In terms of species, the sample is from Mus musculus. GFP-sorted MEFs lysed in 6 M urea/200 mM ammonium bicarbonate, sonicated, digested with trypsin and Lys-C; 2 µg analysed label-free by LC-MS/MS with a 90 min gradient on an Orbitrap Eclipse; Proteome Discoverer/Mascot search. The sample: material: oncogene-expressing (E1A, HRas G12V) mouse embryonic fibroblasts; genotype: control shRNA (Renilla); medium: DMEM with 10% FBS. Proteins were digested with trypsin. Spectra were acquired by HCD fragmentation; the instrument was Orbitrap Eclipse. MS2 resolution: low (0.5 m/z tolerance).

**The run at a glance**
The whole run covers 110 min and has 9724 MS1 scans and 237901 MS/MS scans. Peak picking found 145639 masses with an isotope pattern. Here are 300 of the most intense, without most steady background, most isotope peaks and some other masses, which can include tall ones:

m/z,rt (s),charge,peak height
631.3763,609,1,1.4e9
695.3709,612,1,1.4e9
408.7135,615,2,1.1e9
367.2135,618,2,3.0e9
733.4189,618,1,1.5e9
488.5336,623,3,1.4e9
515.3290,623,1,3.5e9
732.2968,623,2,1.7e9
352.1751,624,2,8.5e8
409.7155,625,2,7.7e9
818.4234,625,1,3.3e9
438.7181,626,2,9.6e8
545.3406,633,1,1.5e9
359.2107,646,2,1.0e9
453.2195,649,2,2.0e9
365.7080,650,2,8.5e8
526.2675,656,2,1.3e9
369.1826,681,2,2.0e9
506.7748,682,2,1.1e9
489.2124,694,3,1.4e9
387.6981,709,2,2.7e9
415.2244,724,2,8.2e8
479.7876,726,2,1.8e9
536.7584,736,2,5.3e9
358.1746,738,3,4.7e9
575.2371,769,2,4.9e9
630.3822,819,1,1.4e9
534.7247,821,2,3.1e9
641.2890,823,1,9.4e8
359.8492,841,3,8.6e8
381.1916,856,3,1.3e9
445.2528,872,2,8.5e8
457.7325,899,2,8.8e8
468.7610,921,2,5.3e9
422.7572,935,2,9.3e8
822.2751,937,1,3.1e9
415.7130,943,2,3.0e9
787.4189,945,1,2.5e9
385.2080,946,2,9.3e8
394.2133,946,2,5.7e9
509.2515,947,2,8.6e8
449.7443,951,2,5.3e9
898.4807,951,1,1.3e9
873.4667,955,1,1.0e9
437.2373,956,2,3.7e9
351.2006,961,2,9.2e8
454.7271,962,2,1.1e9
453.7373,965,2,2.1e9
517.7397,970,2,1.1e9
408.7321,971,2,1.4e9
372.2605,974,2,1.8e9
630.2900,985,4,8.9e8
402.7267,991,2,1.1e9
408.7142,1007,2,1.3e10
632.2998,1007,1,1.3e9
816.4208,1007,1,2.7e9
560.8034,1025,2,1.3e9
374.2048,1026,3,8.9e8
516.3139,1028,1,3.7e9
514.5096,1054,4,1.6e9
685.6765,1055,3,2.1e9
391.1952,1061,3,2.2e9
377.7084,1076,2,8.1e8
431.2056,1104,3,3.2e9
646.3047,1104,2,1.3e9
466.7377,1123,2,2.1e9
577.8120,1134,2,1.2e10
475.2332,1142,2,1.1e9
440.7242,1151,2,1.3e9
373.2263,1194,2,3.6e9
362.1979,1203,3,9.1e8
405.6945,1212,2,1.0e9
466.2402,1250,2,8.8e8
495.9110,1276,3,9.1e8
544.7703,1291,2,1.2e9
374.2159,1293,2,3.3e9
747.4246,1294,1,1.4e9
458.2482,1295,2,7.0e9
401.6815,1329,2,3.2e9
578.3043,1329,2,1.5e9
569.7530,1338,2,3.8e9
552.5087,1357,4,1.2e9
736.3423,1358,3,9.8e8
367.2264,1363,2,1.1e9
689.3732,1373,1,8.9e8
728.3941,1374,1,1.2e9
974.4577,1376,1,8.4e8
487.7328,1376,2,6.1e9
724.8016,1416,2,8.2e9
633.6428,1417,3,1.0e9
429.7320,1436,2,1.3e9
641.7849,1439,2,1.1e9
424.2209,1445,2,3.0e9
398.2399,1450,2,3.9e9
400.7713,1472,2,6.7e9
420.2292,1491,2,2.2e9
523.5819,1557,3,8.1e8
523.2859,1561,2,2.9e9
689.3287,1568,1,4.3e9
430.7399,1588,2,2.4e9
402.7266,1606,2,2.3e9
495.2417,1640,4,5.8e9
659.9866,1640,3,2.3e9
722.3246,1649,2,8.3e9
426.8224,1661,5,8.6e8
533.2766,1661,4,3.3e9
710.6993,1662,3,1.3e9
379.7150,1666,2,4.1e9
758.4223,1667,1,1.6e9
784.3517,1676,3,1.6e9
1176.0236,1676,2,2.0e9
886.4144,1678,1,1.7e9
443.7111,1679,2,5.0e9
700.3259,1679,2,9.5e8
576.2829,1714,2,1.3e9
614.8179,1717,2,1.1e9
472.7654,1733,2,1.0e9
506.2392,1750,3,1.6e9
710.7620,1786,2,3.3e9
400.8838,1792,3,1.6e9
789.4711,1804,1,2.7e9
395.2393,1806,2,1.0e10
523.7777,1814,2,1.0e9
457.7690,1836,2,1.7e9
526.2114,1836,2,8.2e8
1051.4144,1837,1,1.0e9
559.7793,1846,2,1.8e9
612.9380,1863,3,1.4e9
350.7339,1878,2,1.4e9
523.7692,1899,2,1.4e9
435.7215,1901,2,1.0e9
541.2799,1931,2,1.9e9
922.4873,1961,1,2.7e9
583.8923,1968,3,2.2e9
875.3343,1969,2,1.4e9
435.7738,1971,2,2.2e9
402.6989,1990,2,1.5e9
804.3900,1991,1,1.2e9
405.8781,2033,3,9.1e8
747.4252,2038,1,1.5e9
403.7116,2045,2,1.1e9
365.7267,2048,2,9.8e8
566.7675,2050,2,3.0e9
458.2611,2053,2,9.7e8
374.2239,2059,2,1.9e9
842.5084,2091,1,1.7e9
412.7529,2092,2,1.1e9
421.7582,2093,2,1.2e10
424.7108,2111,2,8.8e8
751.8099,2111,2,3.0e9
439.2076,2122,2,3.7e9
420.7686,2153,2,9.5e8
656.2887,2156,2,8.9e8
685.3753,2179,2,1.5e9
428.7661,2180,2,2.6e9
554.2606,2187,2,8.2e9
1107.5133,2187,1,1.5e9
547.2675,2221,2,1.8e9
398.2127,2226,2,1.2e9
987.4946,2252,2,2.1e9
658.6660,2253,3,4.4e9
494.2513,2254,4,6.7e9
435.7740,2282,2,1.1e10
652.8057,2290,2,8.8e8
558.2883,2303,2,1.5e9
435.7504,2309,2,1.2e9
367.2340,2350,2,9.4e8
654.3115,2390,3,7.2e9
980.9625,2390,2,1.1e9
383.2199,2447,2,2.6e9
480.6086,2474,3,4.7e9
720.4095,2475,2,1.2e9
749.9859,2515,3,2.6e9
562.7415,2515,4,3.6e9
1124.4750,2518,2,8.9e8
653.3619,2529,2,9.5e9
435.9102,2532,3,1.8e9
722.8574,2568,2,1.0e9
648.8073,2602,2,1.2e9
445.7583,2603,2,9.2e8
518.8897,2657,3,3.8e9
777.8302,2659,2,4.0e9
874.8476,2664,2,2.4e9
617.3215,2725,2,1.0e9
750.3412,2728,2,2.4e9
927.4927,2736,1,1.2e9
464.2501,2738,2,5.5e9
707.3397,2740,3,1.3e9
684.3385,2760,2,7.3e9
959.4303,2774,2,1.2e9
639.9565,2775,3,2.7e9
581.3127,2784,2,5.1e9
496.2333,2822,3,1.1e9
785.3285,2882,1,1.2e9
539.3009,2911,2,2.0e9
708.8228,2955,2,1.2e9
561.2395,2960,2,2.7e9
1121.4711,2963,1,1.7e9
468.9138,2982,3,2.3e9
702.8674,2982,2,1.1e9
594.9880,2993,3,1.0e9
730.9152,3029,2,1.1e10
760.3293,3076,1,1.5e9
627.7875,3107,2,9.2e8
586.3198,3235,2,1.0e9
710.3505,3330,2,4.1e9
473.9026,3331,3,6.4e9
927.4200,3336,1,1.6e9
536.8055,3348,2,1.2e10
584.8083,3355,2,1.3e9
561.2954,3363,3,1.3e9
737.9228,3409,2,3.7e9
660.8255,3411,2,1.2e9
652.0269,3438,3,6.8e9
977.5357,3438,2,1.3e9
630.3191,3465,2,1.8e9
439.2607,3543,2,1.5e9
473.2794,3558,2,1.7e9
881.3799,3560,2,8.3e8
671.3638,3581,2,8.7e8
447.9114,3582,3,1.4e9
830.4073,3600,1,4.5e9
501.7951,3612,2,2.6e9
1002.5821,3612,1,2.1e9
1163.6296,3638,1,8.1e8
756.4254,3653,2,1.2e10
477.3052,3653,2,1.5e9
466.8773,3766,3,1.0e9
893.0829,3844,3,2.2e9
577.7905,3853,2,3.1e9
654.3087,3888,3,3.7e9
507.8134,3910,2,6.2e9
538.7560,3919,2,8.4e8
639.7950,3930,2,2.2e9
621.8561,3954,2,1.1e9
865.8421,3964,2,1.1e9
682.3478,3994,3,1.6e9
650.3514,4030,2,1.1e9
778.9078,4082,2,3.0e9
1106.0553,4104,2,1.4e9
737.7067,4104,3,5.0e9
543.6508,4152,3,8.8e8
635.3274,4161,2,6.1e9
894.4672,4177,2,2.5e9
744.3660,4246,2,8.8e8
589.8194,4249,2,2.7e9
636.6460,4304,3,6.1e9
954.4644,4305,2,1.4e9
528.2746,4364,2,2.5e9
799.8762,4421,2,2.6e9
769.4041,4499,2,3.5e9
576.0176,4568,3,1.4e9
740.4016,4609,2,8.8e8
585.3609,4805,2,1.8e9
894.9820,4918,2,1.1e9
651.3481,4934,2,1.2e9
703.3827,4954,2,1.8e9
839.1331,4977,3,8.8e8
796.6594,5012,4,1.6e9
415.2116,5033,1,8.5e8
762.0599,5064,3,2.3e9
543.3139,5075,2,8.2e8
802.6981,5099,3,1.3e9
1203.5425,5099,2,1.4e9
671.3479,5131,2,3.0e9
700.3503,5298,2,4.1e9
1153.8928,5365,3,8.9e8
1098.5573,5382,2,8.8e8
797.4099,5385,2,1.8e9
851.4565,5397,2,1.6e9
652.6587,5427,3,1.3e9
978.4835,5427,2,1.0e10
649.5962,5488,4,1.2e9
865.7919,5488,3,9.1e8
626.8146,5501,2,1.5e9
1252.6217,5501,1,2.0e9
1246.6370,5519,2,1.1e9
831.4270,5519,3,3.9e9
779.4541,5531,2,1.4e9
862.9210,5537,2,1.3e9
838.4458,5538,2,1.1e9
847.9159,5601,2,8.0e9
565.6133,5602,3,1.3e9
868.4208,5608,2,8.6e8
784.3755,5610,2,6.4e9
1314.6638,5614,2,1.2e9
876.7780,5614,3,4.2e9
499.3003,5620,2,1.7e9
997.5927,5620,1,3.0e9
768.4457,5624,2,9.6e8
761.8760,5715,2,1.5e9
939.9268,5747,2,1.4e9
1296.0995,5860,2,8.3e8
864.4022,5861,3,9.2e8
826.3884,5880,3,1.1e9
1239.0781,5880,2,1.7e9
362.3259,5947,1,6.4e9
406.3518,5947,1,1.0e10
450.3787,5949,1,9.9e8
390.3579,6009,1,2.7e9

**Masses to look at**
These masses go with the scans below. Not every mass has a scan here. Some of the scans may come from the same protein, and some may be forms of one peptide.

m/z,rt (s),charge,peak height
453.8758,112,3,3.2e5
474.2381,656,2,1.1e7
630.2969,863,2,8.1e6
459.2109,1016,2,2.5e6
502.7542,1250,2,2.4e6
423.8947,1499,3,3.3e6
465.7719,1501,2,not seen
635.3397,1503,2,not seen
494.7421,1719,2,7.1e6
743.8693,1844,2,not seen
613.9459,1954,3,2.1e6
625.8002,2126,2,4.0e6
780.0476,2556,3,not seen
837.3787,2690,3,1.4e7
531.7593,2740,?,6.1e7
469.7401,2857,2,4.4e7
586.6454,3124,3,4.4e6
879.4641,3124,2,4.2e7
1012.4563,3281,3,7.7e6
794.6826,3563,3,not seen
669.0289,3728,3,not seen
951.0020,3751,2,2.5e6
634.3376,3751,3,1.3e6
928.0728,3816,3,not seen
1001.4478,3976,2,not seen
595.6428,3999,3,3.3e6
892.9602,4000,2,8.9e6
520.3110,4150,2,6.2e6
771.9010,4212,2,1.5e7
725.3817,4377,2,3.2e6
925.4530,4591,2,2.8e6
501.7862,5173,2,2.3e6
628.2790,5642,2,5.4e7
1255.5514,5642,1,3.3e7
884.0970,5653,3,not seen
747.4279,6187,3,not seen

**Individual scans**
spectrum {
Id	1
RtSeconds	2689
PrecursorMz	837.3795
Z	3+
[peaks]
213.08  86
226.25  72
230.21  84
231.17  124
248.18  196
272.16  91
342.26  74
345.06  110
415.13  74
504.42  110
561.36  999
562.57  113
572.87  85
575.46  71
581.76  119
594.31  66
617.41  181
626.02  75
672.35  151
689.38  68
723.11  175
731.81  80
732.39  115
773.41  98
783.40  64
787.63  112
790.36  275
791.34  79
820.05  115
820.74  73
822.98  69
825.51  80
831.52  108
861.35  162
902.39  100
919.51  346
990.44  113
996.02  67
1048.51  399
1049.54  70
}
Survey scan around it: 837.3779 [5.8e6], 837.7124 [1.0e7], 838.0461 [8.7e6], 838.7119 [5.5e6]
Fragment matches: 226.25 b2 | 230.21 y2-H2O | 231.17 y2-NH3 | 248.18 y2 | 504.42 b4 | 561.36 y5 | 575.46 y10++ | 581.76 b10++ | 617.41 b5 or b11++ | 672.35 y6-NH3 or b12-H2O++ | 689.38 y6 | 731.81 b13++ | 732.39 b6 or y13++ | 773.41 y7-NH3 | 790.36 y7 | 791.34 y7 isotope | 825.51 y15++ | 831.52 precursor-H2O+++ | 861.35 b7 or b15++ | 902.39 y8-NH3 or b16-H2O++ | 919.51 y8 | 990.44 b8 | 1048.51 y9 | 1049.54 y9 isotope
Proposed sequence: KPFMLDEEGDAQTEETQPSETK [99%]
From: Eukaryotic translation initiation factor 2 subunit 2 (Eif2s2, Q99L45)

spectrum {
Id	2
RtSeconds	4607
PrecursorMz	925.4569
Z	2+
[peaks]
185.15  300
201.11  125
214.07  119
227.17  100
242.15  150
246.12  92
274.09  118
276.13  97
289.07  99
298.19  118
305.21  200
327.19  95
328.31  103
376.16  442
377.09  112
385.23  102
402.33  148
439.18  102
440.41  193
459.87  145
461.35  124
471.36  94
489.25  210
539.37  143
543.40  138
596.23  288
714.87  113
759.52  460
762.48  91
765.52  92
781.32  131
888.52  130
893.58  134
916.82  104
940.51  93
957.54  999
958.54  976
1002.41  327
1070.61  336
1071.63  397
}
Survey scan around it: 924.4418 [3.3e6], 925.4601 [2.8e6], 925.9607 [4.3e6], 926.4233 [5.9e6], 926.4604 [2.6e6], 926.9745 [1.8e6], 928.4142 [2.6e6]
Fragment matches: 274.09 y2 | 305.21 b3 | 376.16 b4 | 377.09 b4 isotope | 385.23 y3-NH3 | 402.33 y3 | 461.35 a5 | 489.25 b5 | 759.52 y6 | 762.48 b7-H2O | 893.58 b8 | 916.82 precursor-H2O++ | 940.51 y8-NH3 | 957.54 y8 | 1070.61 y9
Proposed sequence: SC(cam)GAIQYIPTELDQVR [99%]
From: Eukaryotic translation initiation factor 3 subunit M (Eif3m, Q99JX4)

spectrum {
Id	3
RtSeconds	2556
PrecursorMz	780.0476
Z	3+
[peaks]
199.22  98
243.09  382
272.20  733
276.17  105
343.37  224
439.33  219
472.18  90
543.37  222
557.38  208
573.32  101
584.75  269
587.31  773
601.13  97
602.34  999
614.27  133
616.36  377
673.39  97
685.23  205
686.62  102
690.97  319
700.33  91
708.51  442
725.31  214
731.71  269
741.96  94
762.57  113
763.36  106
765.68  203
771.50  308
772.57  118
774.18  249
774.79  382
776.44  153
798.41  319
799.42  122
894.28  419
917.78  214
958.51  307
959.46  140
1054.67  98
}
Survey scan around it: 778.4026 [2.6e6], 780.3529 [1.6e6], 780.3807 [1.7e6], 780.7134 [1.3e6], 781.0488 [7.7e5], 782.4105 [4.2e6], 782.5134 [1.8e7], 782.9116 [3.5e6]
Fragment matches: 272.20 b2 | 276.17 y2 | 343.37 b6++ | 439.33 y3 | 584.75 y9++ | 614.27 b5 | 685.23 b6 | 690.97 y11++ | 731.71 b18+++ | 741.96 y18+++ | 774.18 precursor-H2O+++ | 798.41 b7 | 799.42 b7 isotope | 894.28 b15++ | 958.51 b8 | 959.46 b8 isotope | 1054.67 y8
Proposed sequence: DRTQIAIC(cam)PN(deam)NHEVHIYEK [80%]; or DRTQIAIC(cam)PNN(deam)HEVHIYEK [15%]
From: Actin-related protein 2/3 complex subunit 1B (Arpc1b, Q9WV32)

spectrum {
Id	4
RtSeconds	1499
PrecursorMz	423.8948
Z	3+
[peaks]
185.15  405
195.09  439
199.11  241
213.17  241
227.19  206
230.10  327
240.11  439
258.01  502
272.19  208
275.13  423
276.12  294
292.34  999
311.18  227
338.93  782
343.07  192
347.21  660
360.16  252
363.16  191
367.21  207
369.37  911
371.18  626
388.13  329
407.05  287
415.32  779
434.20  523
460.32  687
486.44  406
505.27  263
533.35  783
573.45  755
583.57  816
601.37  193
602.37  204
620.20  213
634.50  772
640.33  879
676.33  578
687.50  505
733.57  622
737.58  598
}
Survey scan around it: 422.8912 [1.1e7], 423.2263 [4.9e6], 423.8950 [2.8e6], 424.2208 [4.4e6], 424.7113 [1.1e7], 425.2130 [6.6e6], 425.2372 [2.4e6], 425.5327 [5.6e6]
Fragment matches: 195.09 b2 | 272.19 y2 | 292.34 b3 or y5++ | 363.16 b4 | 369.37 y7++ | 371.18 y3 | 434.20 b5 | 486.44 y4 | 533.35 b6 | 583.57 y5 | 640.33 y6 | 687.50 b8 | 737.58 y7
Proposed sequence: GHPAAVPGPDVPR [99%]
From: Melanoma-associated antigen E1 (Magee1, Q6PCZ4)

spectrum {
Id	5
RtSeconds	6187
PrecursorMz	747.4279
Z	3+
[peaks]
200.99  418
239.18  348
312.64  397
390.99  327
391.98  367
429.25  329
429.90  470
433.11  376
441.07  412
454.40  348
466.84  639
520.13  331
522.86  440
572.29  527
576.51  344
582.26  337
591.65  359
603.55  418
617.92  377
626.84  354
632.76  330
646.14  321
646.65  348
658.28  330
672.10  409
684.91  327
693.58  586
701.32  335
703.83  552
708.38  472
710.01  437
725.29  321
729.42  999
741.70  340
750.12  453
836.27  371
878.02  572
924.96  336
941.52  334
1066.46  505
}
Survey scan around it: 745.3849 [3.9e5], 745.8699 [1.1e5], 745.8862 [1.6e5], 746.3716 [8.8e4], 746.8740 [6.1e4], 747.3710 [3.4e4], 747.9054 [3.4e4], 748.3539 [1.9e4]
Fragment matches: nothing assigned
Proposed sequence: no peptide assigned

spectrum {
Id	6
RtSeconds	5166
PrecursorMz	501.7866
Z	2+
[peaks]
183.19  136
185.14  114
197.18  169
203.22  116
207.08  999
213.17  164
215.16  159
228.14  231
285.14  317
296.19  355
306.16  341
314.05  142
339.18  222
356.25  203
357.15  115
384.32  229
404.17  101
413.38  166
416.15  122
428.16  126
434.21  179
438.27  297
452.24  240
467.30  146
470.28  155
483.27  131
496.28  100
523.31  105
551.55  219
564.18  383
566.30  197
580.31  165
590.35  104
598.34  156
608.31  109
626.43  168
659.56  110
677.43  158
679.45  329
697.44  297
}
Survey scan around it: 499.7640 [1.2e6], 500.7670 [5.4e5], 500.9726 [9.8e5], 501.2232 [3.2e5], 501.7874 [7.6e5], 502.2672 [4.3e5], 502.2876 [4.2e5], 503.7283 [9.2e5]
Fragment matches: 197.18 b2-H2O | 207.08 y2 | 215.16 b2 | 296.19 b3-H2O | 306.16 y3 | 413.38 b4 | 434.21 y5 | 452.24 b5-H2O | 470.28 b5 | 590.35 y7 | 608.31 b7-H2O | 626.43 b7 | 679.45 b8-H2O | 697.44 b8
Proposed sequence: ITVVGVGAVGM [99%]
From: L-lactate dehydrogenase A chain (Ldha, P06151)

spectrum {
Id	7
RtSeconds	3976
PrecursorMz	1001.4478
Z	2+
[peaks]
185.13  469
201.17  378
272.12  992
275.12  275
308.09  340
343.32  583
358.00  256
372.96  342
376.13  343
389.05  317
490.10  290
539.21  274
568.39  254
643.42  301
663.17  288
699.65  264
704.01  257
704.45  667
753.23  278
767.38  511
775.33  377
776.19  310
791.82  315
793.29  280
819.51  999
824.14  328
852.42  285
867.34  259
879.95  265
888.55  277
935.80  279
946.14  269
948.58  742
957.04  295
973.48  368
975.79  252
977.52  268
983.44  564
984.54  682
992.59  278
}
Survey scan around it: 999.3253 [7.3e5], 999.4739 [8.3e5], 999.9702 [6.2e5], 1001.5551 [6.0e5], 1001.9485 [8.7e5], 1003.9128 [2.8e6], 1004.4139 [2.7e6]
Fragment matches: 201.17 a2 | 272.12 y2 | 343.32 y3 | 389.05 b3 | 490.10 y4 | 539.21 y9++ | 704.45 y6 | 819.51 y7 | 824.14 b7 | 948.58 y8 | 992.59 precursor-H2O++
Proposed sequence: LDC(cam)SQGYTEEN(deam)TIFAPR [99%]
From: Protein PBDC1 (Pbdc1, Q9D0B6)

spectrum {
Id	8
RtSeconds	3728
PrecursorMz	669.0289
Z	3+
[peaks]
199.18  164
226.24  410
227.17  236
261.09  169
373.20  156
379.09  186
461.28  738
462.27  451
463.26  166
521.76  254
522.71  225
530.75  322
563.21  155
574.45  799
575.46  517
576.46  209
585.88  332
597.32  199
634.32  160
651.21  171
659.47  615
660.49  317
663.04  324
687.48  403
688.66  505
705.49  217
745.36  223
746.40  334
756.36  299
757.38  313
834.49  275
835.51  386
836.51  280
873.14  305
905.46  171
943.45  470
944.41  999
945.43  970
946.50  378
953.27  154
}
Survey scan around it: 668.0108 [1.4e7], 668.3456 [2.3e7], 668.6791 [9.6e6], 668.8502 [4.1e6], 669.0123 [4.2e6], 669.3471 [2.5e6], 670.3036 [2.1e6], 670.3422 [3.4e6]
Fragment matches: 373.20 y3 | 530.75 y9++ or b9++ | 585.88 b10-H2O++ | 663.04 precursor-H2O+++
Proposed sequence: VEMEIVNMLEKNTTLLK [55%]
From: Tropomodulin-1 (Tmod1, P49813), if the peptide is right

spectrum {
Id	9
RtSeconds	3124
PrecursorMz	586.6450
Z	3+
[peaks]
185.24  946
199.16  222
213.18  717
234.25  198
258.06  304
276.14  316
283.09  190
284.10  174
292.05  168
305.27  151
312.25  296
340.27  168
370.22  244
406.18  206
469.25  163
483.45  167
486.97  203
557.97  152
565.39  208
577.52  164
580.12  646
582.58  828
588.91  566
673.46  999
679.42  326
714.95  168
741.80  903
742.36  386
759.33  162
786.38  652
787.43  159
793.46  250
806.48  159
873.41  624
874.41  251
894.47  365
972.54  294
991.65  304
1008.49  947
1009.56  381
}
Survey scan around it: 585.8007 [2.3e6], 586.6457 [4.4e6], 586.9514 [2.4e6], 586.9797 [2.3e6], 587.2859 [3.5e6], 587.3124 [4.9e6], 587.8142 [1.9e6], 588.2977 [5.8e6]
Fragment matches: 185.24 a2 | 213.18 b2 | 234.25 y2 | 305.27 y3 | 312.25 b3 | 340.27 y6++ or b7++ | 406.18 y4 | 483.45 b10++ | 565.39 b6-NH3 | 588.91 y11++ | 679.42 b7 or y6 | 714.95 y14-H2O++ | 793.46 y7 | 806.48 b16++ | 894.47 y8 | 1008.49 y9 | 1009.56 y9 isotope
Proposed sequence: VIVVGNPANTNC(cam)LTASK [99%]
From: Malate dehydrogenase, cytoplasmic (Mdh1, P14152)

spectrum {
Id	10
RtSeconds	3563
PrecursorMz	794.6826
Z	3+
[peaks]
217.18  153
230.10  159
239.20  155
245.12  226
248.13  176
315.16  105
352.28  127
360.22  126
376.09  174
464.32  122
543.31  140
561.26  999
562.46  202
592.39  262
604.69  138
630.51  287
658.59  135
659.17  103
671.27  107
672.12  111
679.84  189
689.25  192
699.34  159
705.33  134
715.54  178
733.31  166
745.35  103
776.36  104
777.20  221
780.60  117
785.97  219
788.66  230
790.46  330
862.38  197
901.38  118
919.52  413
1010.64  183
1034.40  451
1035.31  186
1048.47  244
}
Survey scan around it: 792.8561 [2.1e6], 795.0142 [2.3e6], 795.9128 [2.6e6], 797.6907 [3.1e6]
Relative to scan 1, this peptide measures about 128.09 Da lighter. Recurring here: scan 1's y2, y5, y6, y7, y8 and y9. Shifted by that mass: scan 1's b4 to 376.09 (b3 here), b8 to 862.38 (b7 here).
Fragment matches: 217.18 a2 | 230.10 y2-H2O | 245.12 b2 | 248.13 y2 | 376.09 b3 | 464.32 y4 | 543.31 y5-H2O | 561.26 y5 | 562.46 y5 isotope | 689.25 y6 | 705.33 a6 | 733.31 b6 | 790.46 y7 | 862.38 b7 | 901.38 b8-H2O or y8-H2O | 919.52 y8 | 1034.40 b9 | 1035.31 b9 isotope | 1048.47 y9
Proposed sequence: PFMLDEEGDAQTEETQPSETK [99%]
From: Eukaryotic translation initiation factor 2 subunit 2 (Eif2s2, Q99L45)

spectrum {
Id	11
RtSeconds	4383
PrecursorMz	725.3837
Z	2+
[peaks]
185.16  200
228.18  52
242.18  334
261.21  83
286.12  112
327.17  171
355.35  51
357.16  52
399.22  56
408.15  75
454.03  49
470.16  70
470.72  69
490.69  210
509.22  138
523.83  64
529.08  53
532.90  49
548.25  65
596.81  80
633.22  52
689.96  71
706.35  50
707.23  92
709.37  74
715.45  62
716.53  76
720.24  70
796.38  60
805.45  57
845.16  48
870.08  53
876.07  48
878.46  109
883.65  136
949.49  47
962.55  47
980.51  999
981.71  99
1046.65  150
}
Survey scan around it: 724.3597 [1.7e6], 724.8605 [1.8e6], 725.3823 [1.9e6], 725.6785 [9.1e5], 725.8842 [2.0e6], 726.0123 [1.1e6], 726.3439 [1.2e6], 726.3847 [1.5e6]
Fragment matches: 185.16 b2 | 242.18 b3 | 261.21 y3 | 327.17 a4 | 408.15 y4 | 470.16 b5 | 490.69 y10++ | 509.22 y5 | 548.25 y11++ | 689.96 y14++ | 709.37 y7 | 716.53 precursor-H2O++ | 796.38 y8 | 883.65 y9 | 962.55 y10-H2O | 980.51 y10
Proposed sequence: ALGLDPSSSITFGGK [99%]
From: HAUS augmin-like complex, subunit 6 (Haus6, Q6NV99)

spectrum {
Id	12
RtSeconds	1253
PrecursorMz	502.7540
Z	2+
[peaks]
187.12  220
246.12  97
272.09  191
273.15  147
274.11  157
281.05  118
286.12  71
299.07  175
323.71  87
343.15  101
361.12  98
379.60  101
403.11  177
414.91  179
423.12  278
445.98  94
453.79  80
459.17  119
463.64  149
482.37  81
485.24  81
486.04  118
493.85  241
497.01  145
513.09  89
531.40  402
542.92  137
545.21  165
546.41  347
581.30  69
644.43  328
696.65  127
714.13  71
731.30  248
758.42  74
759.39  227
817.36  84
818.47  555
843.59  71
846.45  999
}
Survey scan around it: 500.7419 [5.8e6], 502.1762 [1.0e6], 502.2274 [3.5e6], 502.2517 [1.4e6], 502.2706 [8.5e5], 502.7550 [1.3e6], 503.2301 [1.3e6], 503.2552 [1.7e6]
Fragment matches: 246.12 b3 | 274.11 y2 | 343.15 b4-H2O | 361.12 b4 | 403.11 y3 | 459.17 y8++ | 493.85 precursor-H2O++ | 531.40 y4 | 644.43 y5 | 714.13 b7-NH3 | 731.30 b7 | 759.39 y6 | 846.45 y7
Proposed sequence: SASDLQEVR [99%]
From: Zinc finger ZZ-type and EF-hand domain-containing protein 1 (Zzef1, Q5SSH7)

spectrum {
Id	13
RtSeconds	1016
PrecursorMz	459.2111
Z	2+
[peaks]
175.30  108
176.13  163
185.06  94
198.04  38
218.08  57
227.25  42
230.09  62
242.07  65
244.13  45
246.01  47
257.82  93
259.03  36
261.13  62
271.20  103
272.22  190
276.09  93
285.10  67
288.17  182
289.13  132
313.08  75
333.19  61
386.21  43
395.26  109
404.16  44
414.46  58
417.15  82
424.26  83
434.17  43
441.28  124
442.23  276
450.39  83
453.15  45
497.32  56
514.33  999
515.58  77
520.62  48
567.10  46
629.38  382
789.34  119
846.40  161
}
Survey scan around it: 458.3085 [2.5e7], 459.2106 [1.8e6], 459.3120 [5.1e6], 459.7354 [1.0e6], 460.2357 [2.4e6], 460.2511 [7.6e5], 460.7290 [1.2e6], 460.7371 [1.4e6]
Fragment matches: 175.30 y1 | 257.82 y4++ | 261.13 a3 | 271.20 y2-NH3 or b3-H2O | 288.17 y2 | 289.13 b3 | 395.26 y6++ | 404.16 b4 | 417.15 y3 | 450.39 precursor-H2O++ | 497.32 y4-NH3 | 514.33 y4 | 629.38 y5 | 789.34 y6 | 846.40 y7
Proposed sequence: AGC(cam)DPELR [99%]
From: NF-kappa-B inhibitor alpha (Nfkbia, Q9Z1E3)

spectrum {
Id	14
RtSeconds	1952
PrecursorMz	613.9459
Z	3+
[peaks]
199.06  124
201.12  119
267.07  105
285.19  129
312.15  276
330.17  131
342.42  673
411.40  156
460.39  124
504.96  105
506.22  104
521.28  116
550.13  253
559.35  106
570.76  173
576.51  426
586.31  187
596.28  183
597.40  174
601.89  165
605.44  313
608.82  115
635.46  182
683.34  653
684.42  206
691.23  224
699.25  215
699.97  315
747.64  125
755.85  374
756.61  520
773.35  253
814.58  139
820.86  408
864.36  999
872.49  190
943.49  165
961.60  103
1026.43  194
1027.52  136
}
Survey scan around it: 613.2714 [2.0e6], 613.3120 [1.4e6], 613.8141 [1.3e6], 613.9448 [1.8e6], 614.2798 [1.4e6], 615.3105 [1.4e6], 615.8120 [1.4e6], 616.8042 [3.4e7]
Fragment matches: 201.12 b2 | 312.15 b3-H2O | 330.17 b3 | 342.42 y5++ | 576.51 y14+++ | 586.31 y4 | 635.46 y10++ | 683.34 y5 | 684.42 y5 isotope | 755.85 y12++ | 814.58 y6 | 820.86 y13++ | 864.36 y14++ | 1026.43 b9 | 1027.52 b9 isotope
Proposed sequence: (ac)-ASELQRPDSMPC(cam)HNR [99%]
From: Uracil phosphoribosyltransferase homolog (Uprt, B1AVZ0)

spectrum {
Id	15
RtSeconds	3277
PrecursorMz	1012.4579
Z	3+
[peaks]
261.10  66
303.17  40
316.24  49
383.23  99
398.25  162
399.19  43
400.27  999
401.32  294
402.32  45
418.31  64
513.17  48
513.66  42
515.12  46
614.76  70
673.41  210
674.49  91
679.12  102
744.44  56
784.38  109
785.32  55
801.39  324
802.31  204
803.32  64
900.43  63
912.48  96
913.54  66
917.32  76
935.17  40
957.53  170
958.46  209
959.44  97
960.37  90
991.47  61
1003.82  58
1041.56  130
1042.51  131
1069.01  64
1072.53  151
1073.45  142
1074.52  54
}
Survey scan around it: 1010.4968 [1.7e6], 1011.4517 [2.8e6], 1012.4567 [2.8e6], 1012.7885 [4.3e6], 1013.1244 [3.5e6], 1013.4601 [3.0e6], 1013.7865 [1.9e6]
Fragment matches: 303.17 y2 | 383.23 y3-NH3 | 398.25 b3 | 399.19 b3 isotope | 400.27 y3 | 401.32 y3 isotope | 673.41 y5 | 674.49 y5 isotope | 679.12 b12++ | 744.44 b13++ | 784.38 b7 or y6-NH3 | 801.39 y6 | 802.31 y6 isotope | 900.43 y7 | 912.48 b8 | 913.54 b8 isotope | 957.53 y8 | 1041.56 b9 | 1072.53 y9
Proposed sequence: IQRPSTTQEGEEMETDMDGVQC(cam)IPQR [99%]
From: E3 ubiquitin-protein ligase HUWE1 (Huwe1, Q7TMY8)

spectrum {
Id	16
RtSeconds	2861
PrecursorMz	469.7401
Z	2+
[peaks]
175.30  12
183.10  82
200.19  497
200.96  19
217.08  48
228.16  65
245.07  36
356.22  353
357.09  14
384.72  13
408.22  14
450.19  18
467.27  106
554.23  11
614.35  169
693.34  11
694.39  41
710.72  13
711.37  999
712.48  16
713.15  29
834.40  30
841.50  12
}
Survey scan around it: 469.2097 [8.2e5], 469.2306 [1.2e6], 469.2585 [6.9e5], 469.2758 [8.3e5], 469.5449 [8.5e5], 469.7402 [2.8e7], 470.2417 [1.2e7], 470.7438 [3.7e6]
Fragment matches: nothing assigned
Proposed sequence: unassigned

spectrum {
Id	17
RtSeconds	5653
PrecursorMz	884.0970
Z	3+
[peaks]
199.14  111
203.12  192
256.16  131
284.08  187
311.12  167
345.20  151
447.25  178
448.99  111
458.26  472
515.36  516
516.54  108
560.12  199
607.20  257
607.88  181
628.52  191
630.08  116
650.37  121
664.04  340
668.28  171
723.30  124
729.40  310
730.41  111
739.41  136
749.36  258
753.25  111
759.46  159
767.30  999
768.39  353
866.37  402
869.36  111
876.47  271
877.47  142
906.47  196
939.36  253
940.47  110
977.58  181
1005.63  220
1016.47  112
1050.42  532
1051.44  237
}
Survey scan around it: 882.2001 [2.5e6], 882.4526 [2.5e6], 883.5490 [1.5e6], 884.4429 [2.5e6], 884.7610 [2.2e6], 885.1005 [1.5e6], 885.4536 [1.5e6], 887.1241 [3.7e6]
Fragment matches: 284.08 b5++ | 458.26 y4 | 515.36 y5 | 516.54 y5 isotope | 607.20 b10++ | 628.52 y6 | 664.04 b11++ | 668.28 b6 | 729.40 y7 | 730.41 y7 isotope | 749.36 b7-H2O | 767.30 b7 | 768.39 b7 isotope | 876.47 y8 | 877.47 y8 isotope | 1005.63 y9 | 1050.42 b9 | 1051.44 b9 isotope
Proposed sequence: (pyro)-QGTHC(cam)TVPWYIMTSEFTLGPTIK [99%]
From: UDP-N-acetylhexosamine pyrophosphorylase-like protein 1 (Uap1l1, Q3TW96)

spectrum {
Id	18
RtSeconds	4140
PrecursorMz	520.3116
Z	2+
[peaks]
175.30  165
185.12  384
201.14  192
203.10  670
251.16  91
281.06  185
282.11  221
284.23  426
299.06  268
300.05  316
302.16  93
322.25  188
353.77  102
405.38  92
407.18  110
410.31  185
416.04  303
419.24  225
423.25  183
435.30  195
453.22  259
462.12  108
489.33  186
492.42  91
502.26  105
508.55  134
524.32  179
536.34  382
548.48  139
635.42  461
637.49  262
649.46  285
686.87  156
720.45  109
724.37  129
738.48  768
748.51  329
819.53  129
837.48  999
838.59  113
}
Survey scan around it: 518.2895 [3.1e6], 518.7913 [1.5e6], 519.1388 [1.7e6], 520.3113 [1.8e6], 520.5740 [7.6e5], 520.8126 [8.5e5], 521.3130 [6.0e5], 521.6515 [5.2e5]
Fragment matches: 185.12 b2-H2O or y2-H2O | 203.10 y2 or b2 | 284.23 b3-H2O | 302.16 b3 | 419.24 y8++ or b8++ | 435.30 y4-H2O | 453.22 y4 | 524.32 y5 | 637.49 y6 | 720.45 y7-H2O | 724.37 b7 | 738.48 y7 | 819.53 y8-H2O or b8-H2O | 837.48 y8 | 838.59 y8 isotope
Proposed sequence: TTVTLAHLLA [99%]
From: Protein FAM98B (Fam98b, Q80VD1)

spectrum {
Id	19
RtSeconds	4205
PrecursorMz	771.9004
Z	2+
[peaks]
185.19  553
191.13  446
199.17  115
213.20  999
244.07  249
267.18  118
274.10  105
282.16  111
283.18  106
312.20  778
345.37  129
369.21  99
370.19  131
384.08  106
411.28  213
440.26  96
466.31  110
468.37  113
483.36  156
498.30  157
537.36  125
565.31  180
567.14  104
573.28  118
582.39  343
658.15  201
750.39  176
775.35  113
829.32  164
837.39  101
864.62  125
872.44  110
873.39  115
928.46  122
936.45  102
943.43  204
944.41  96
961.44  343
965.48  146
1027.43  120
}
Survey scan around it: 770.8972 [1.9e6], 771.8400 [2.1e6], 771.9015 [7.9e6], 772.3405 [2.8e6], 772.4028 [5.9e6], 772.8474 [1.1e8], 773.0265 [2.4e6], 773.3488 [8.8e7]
Compared with scan 9, the neutral mass is about 215.13 Da lighter. Recurring here: scan 9's b2 and b3. Shifted by that mass: scan 9's y4 to 191.13 (y2 here).
Fragment matches: 185.19 a2 | 191.13 y2 | 213.20 b2 | 312.20 b3 | 411.28 b4 | 440.26 a5 | 468.37 b5 | 565.31 b6-NH3 | 582.39 b6 | 750.39 b8 | 775.35 y7-H2O | 864.62 b9 | 943.43 y9-H2O | 961.44 y9 | 965.48 b10
Proposed sequence: VIVVGNPANTNC(cam)LTA [99%]
From: Malate dehydrogenase, cytoplasmic (Mdh1, P14152)

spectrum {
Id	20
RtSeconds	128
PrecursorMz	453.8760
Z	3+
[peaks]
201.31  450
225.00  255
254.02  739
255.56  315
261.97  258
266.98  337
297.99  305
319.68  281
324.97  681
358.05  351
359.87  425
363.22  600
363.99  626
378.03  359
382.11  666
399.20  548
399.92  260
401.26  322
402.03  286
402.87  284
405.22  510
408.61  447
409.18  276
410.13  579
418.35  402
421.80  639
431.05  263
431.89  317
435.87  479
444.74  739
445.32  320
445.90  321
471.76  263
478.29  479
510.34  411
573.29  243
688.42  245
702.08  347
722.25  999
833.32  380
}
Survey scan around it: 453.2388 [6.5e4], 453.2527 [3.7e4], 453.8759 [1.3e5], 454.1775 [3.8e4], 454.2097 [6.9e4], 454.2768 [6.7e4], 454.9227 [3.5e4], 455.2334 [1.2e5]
Fragment matches: 254.02 b2 | 261.97 y2 | 319.68 b6++ | 324.97 b3 | 363.22 y3 | 382.11 b4 | 478.29 y4 | 510.34 b5 | 722.25 y6
Proposed sequence: RPAGQQDEDTDK [99%]
From: V-type proton ATPase subunit a (Tcirg1, Q91W06)

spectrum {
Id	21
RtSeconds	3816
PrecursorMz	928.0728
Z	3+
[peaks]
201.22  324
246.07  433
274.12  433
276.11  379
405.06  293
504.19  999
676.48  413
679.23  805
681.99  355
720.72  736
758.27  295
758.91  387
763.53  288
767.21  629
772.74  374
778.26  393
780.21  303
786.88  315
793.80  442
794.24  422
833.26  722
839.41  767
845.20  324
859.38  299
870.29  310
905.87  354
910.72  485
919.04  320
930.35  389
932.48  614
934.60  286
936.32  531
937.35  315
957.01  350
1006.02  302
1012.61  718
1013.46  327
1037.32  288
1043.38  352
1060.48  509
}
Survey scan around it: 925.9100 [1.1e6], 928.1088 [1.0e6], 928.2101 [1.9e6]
Fragment matches: 246.07 y2 or a2 | 274.12 b2 | 679.23 y6 | 720.72 b12++ | 758.27 b6 | 778.26 y7 | 936.32 y9 | 937.35 y9 isotope | 1037.32 y10
Proposed sequence: SWNC(cam)PLPRPDGC(cam)MGDTSAVSSVC(cam)AR as its M+2 isotope [85%]
From: Alpha/beta-tubulin-N-acetyltransferase 9 (Nat9, Q3UG98)

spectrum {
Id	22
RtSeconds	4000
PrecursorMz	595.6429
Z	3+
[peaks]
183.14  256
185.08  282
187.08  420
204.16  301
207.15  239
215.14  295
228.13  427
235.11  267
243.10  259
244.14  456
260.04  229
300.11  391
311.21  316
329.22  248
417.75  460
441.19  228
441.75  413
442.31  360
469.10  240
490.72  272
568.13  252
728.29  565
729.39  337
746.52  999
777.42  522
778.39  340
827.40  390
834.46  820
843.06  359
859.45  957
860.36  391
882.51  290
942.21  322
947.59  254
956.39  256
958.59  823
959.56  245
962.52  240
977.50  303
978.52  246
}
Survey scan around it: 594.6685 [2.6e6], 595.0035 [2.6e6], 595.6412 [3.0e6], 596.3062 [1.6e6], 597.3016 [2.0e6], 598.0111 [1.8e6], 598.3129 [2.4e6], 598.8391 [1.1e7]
Fragment matches: 243.10 b2-NH3 | 260.04 b2 | 329.22 a3 | 728.29 b6 | 729.39 b6 isotope | 746.52 y6 | 827.40 b7 or y14++ | 859.45 y7 | 860.36 y7 isotope | 958.59 y8 | 959.56 y8 isotope
Proposed sequence: MQPDQQVVINC(cam)AIIR [90%]
From: Vasodilator-stimulated phosphoprotein (Vasp, P70460)

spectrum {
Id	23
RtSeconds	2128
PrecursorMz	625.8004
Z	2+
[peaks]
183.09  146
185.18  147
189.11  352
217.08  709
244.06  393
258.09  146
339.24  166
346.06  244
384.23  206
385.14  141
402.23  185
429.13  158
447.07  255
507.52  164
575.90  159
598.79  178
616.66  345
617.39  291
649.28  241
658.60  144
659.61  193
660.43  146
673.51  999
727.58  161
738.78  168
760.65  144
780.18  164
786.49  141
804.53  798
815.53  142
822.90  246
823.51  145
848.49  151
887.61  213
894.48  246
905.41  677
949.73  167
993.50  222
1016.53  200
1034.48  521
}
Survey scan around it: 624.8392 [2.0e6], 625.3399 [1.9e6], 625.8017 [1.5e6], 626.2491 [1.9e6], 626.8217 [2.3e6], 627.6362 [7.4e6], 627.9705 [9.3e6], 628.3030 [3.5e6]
Fragment matches: 189.11 a2 | 217.08 b2 | 244.06 y2 | 346.06 b3 | 384.23 y4-H2O | 402.23 y4 | 429.13 b4-H2O | 447.07 b4 | 616.66 precursor-H2O++ | 673.51 y7 | 786.49 y8-H2O | 804.53 y8 | 905.41 y9 | 1016.53 y10-H2O | 1034.48 y10
Proposed sequence: TDETMGTLGTPK [99%]
From: Aftiphilin (Aftph, Q80WT5)

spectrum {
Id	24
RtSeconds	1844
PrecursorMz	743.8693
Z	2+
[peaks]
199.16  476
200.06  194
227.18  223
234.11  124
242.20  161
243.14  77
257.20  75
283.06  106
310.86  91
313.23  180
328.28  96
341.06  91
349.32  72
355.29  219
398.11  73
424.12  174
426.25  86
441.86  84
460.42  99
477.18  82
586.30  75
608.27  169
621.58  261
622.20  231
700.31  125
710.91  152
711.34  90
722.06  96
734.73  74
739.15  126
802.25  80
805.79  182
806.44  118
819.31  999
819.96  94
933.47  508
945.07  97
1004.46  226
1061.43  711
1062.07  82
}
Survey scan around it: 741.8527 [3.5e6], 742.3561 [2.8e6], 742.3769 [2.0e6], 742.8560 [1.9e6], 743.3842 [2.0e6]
Fragment matches: 199.16 a2 | 227.18 b2 | 234.11 y2 | 349.32 y3 | 355.29 b3 | 426.25 b4 | 477.18 y4 | 608.27 y5 | 734.73 precursor-H2O++ | 819.31 y7 | 933.47 y8 | 1004.46 y9 | 1061.43 y10
Proposed sequence: LLQAGANPNMQDSK [99%]
From: Rabankyrin-5 (Ankfy1, Q810B6)

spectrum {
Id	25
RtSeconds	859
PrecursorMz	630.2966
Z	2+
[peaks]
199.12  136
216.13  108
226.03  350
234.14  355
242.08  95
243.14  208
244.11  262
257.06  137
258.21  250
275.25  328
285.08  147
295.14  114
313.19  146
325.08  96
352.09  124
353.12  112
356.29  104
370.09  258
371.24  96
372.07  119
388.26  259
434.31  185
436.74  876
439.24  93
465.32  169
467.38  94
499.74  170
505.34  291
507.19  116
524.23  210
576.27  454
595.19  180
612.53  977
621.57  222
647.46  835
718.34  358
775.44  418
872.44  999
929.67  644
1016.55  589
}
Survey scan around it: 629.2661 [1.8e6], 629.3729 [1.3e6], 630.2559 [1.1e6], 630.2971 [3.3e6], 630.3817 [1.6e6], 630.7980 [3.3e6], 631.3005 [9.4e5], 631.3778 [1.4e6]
Fragment matches: 216.13 a2 | 226.03 b2-H2O | 234.14 y2 | 244.11 b2 | 313.19 b3-H2O | 370.09 b4-H2O | 388.26 b4 | 434.31 y4 | 436.74 y10++ | 465.32 y11++ | 467.38 b5-H2O | 505.34 y5 | 524.23 b6-H2O | 576.27 y6 | 595.19 b7-H2O | 621.57 precursor-H2O++ | 647.46 y7 | 718.34 y8 | 775.44 y9 | 872.44 y10 | 929.67 y11 | 1016.55 y12
Proposed sequence: ENSGPGAAAAAESK [99%]
From: RNA polymerase II-associated protein 3 (Rpap3, Q9D706)

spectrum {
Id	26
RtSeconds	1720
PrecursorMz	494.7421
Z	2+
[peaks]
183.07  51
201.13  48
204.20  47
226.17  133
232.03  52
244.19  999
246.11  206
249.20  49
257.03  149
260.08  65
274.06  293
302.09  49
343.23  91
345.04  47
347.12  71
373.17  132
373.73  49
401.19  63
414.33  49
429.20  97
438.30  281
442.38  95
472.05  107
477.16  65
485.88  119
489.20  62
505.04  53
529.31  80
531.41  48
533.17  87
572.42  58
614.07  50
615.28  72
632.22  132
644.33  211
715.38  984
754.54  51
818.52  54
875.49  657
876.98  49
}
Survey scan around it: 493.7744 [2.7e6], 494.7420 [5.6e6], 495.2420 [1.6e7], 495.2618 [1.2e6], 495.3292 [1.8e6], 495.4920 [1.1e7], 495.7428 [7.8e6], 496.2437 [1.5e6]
Fragment matches: 226.17 y2-H2O | 244.19 y2 | 246.11 a2 | 274.06 b2 | 343.23 y3 | 345.04 b3 | 414.33 y4 | 429.20 y8-H2O++ | 438.30 y8++ | 485.88 precursor-H2O++ | 529.31 y5 | 644.33 y6 | 715.38 y7 | 875.49 y8
Proposed sequence: LC(cam)ADDAVPK [99%]
From: Translation machinery-associated protein 16 (Tma16, Q9CR02)

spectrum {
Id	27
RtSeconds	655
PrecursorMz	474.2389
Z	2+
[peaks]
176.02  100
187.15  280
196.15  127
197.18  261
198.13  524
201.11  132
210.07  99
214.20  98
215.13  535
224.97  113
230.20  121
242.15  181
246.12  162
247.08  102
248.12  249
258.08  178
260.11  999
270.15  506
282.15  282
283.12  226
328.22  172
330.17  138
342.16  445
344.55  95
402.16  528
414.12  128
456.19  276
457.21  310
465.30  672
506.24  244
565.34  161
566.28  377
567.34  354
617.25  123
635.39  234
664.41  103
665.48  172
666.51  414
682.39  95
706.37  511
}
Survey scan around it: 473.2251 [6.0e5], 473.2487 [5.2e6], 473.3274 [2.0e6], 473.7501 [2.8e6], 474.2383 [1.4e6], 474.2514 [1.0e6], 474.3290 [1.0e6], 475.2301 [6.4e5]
Fragment matches: 214.20 a2 | 242.15 b2 | 248.12 y2 | 465.30 precursor-H2O++ | 506.24 y4 | 617.25 y5-H2O | 635.39 y5 | 682.39 b6-H2O | 706.37 y6
Proposed sequence: QLAEEETK [75%]
From: E3 ubiquitin-protein ligase HUWE1 (Huwe1, Q7TMY8), if the peptide is right

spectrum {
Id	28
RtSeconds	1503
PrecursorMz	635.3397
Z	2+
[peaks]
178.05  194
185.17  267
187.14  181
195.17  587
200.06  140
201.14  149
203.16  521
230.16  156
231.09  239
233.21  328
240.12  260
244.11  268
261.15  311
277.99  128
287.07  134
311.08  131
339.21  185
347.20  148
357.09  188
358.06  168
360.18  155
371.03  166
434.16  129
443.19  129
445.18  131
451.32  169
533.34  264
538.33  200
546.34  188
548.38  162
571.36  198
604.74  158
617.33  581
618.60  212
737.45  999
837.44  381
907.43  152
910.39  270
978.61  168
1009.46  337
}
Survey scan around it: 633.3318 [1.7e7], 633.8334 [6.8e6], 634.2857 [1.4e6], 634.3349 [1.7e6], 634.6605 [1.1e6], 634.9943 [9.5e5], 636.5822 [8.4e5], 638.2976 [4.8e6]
Same neutral mass as scan 4, in a different charge state and at about the same time. Shared peaks include scan 4's b2, b5, b6 and y7.
Fragment matches: 195.17 b2 | 434.16 b5 | 533.34 b6 | 538.33 y11++ | 548.38 b12++ | 737.45 y7 | 907.43 y9 | 978.61 y10
Proposed sequence: GHPAAVPGPDVPR [99%]
From: Melanoma-associated antigen E1 (Magee1, Q6PCZ4)

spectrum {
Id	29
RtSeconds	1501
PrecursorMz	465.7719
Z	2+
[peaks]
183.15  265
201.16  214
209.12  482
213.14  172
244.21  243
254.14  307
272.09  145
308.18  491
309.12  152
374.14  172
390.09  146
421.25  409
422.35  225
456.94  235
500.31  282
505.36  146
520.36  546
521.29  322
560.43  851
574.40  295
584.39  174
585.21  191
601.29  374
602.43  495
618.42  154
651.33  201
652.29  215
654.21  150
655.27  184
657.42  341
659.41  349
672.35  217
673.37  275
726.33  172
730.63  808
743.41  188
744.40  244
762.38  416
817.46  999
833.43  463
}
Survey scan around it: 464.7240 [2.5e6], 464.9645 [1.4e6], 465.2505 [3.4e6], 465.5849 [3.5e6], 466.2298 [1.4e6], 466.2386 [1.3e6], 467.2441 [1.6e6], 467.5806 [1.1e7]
Fragment matches: 183.15 b2-H2O | 201.16 b2 | 244.21 a3 | 254.14 b3-H2O | 272.09 b3 | 374.14 y3 | 456.94 precursor-H2O++ | 560.43 y5 | 659.41 y6 | 730.63 y7 | 817.46 y8
Proposed sequence: ISAVSVAQR [85%]
From: ATP-dependent RNA helicase DHX30 (Dhx30, Q99PU8)

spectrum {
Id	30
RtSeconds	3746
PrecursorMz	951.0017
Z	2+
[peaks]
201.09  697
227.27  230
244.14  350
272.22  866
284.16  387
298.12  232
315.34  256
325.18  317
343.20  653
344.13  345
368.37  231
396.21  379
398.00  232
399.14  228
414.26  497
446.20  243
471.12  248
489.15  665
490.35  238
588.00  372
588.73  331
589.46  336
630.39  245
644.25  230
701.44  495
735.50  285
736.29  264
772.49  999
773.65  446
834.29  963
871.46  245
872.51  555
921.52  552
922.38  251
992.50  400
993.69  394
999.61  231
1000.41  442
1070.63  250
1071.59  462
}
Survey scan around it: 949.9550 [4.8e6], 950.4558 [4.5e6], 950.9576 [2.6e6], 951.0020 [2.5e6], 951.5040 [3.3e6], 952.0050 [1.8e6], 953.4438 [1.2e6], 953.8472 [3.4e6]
Fragment matches: 201.09 b2 | 244.14 a3 | 272.22 b3 | 315.34 a4 | 325.18 b4-H2O | 343.20 b4 | 396.21 b5-H2O | 414.26 b5 | 489.15 y4 | 490.35 y4 isotope | 644.25 y12++ | 701.44 y6 | 735.50 y15-H2O++ | 772.49 y7 | 773.65 y7 isotope | 871.46 y8 | 999.61 y9 | 1070.63 y10
Proposed sequence: SLAAAGSGTDAQVALVNEVK [99%]
From: E3 ubiquitin-protein ligase HUWE1 (Huwe1, Q7TMY8)

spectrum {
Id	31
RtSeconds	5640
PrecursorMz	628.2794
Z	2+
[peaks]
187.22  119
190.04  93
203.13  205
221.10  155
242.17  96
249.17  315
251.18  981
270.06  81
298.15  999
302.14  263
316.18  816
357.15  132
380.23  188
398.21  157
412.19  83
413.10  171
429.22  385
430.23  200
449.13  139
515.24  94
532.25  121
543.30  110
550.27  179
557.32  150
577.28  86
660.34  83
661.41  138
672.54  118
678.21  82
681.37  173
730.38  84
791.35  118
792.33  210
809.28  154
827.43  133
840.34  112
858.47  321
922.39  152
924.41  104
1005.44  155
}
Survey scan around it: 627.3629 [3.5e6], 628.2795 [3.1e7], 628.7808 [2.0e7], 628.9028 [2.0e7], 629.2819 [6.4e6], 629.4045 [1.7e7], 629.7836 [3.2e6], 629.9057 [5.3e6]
Fragment matches: 203.13 b2 | 251.18 y2 | 298.15 b3-H2O | 316.18 b3 | 380.23 y3-H2O | 398.21 y3 | 429.22 b4 | 557.32 b5 | 827.43 y7 | 840.34 b8-H2O | 858.47 b8 | 922.39 y8-H2O | 1005.44 b9
Proposed sequence: DSLLQDGEFTM [99%]
From: Profilin-1 (Pfn1, P62962)

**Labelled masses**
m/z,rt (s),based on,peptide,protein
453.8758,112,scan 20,RPAGQQDEDTDK,Tcirg1
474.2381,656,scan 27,QLAEEETK (uncertain),"Huwe1, if the peptide is right"
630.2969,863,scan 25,ENSGPGAAAAAESK,Rpap3
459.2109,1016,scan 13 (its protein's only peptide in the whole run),AGC(cam)DPELR,Nfkbia (rests on one peptide)
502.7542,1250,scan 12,SASDLQEVR,Zzef1
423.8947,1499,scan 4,GHPAAVPGPDVPR,Magee1
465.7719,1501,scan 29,ISAVSVAQR,Dhx30
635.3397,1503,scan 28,GHPAAVPGPDVPR,Magee1
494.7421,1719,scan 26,LC(cam)ADDAVPK,Tma16
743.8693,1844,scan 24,LLQAGANPNMQDSK,Ankfy1
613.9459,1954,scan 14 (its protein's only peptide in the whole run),(ac)-ASELQRPDSMPC(cam)HNR,Uprt (rests on one peptide)
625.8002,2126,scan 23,TDETMGTLGTPK,Aftph
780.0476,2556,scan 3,DRTQIAIC(cam)PN(deam)NHEVHIYEK (site uncertain),Arpc1b
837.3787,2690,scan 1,KPFMLDEEGDAQTEETQPSETK,Eif2s2
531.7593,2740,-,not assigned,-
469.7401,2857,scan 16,not assigned,-
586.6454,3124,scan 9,VIVVGNPANTNC(cam)LTASK,Mdh1
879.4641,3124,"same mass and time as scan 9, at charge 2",VIVVGNPANTNC(cam)LTASK,Mdh1
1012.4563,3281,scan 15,IQRPSTTQEGEEMETDMDGVQC(cam)IPQR,Huwe1
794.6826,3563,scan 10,PFMLDEEGDAQTEETQPSETK,Eif2s2
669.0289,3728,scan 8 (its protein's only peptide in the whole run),VEMEIVNMLEKNTTLLK (uncertain),"Tmod1, if the peptide is right (rests on one peptide)"
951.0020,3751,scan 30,SLAAAGSGTDAQVALVNEVK,Huwe1
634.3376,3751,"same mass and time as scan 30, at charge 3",SLAAAGSGTDAQVALVNEVK,Huwe1
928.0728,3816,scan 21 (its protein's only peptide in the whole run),SWNC(cam)PLPRPDGC(cam)MGDTSAVSSVC(cam)AR as its M+2 isotope,Nat9 (rests on one peptide)
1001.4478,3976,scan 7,LDC(cam)SQGYTEEN(deam)TIFAPR,Pbdc1
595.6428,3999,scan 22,MQPDQQVVINC(cam)AIIR,Vasp
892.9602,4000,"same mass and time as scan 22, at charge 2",MQPDQQVVINC(cam)AIIR,Vasp
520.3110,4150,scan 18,TTVTLAHLLA,Fam98b
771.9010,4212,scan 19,VIVVGNPANTNC(cam)LTA,Mdh1
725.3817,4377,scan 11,ALGLDPSSSITFGGK,Haus6
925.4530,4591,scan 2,SC(cam)GAIQYIPTELDQVR,Eif3m
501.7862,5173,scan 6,ITVVGVGAVGM,Ldha
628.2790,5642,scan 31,DSLLQDGEFTM,Pfn1
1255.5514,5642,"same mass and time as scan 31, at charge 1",DSLLQDGEFTM,Pfn1
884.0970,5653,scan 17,(pyro)-QGTHC(cam)TVPWYIMTSEFTLGPTIK,Uap1l1
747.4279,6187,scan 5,not assigned,-

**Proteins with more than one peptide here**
- Scans 1 and 10: 2 peptides of Eukaryotic translation initiation factor 2 subunit 2 (Eif2s2, Q99L45). These scans cover residues 21-42 of its 331 residues.
- Scans 9 and 19: 2 peptides of Malate dehydrogenase, cytoplasmic (Mdh1, P14152). These scans cover residues 126-142 of its 334 residues.
- Scans 15 and 30: 2 peptides of E3 ubiquitin-protein ligase HUWE1 (Huwe1, Q7TMY8). These scans cover residues 479-504 and 2138-2157 of its 4377 residues. Scan 27 may belong here too.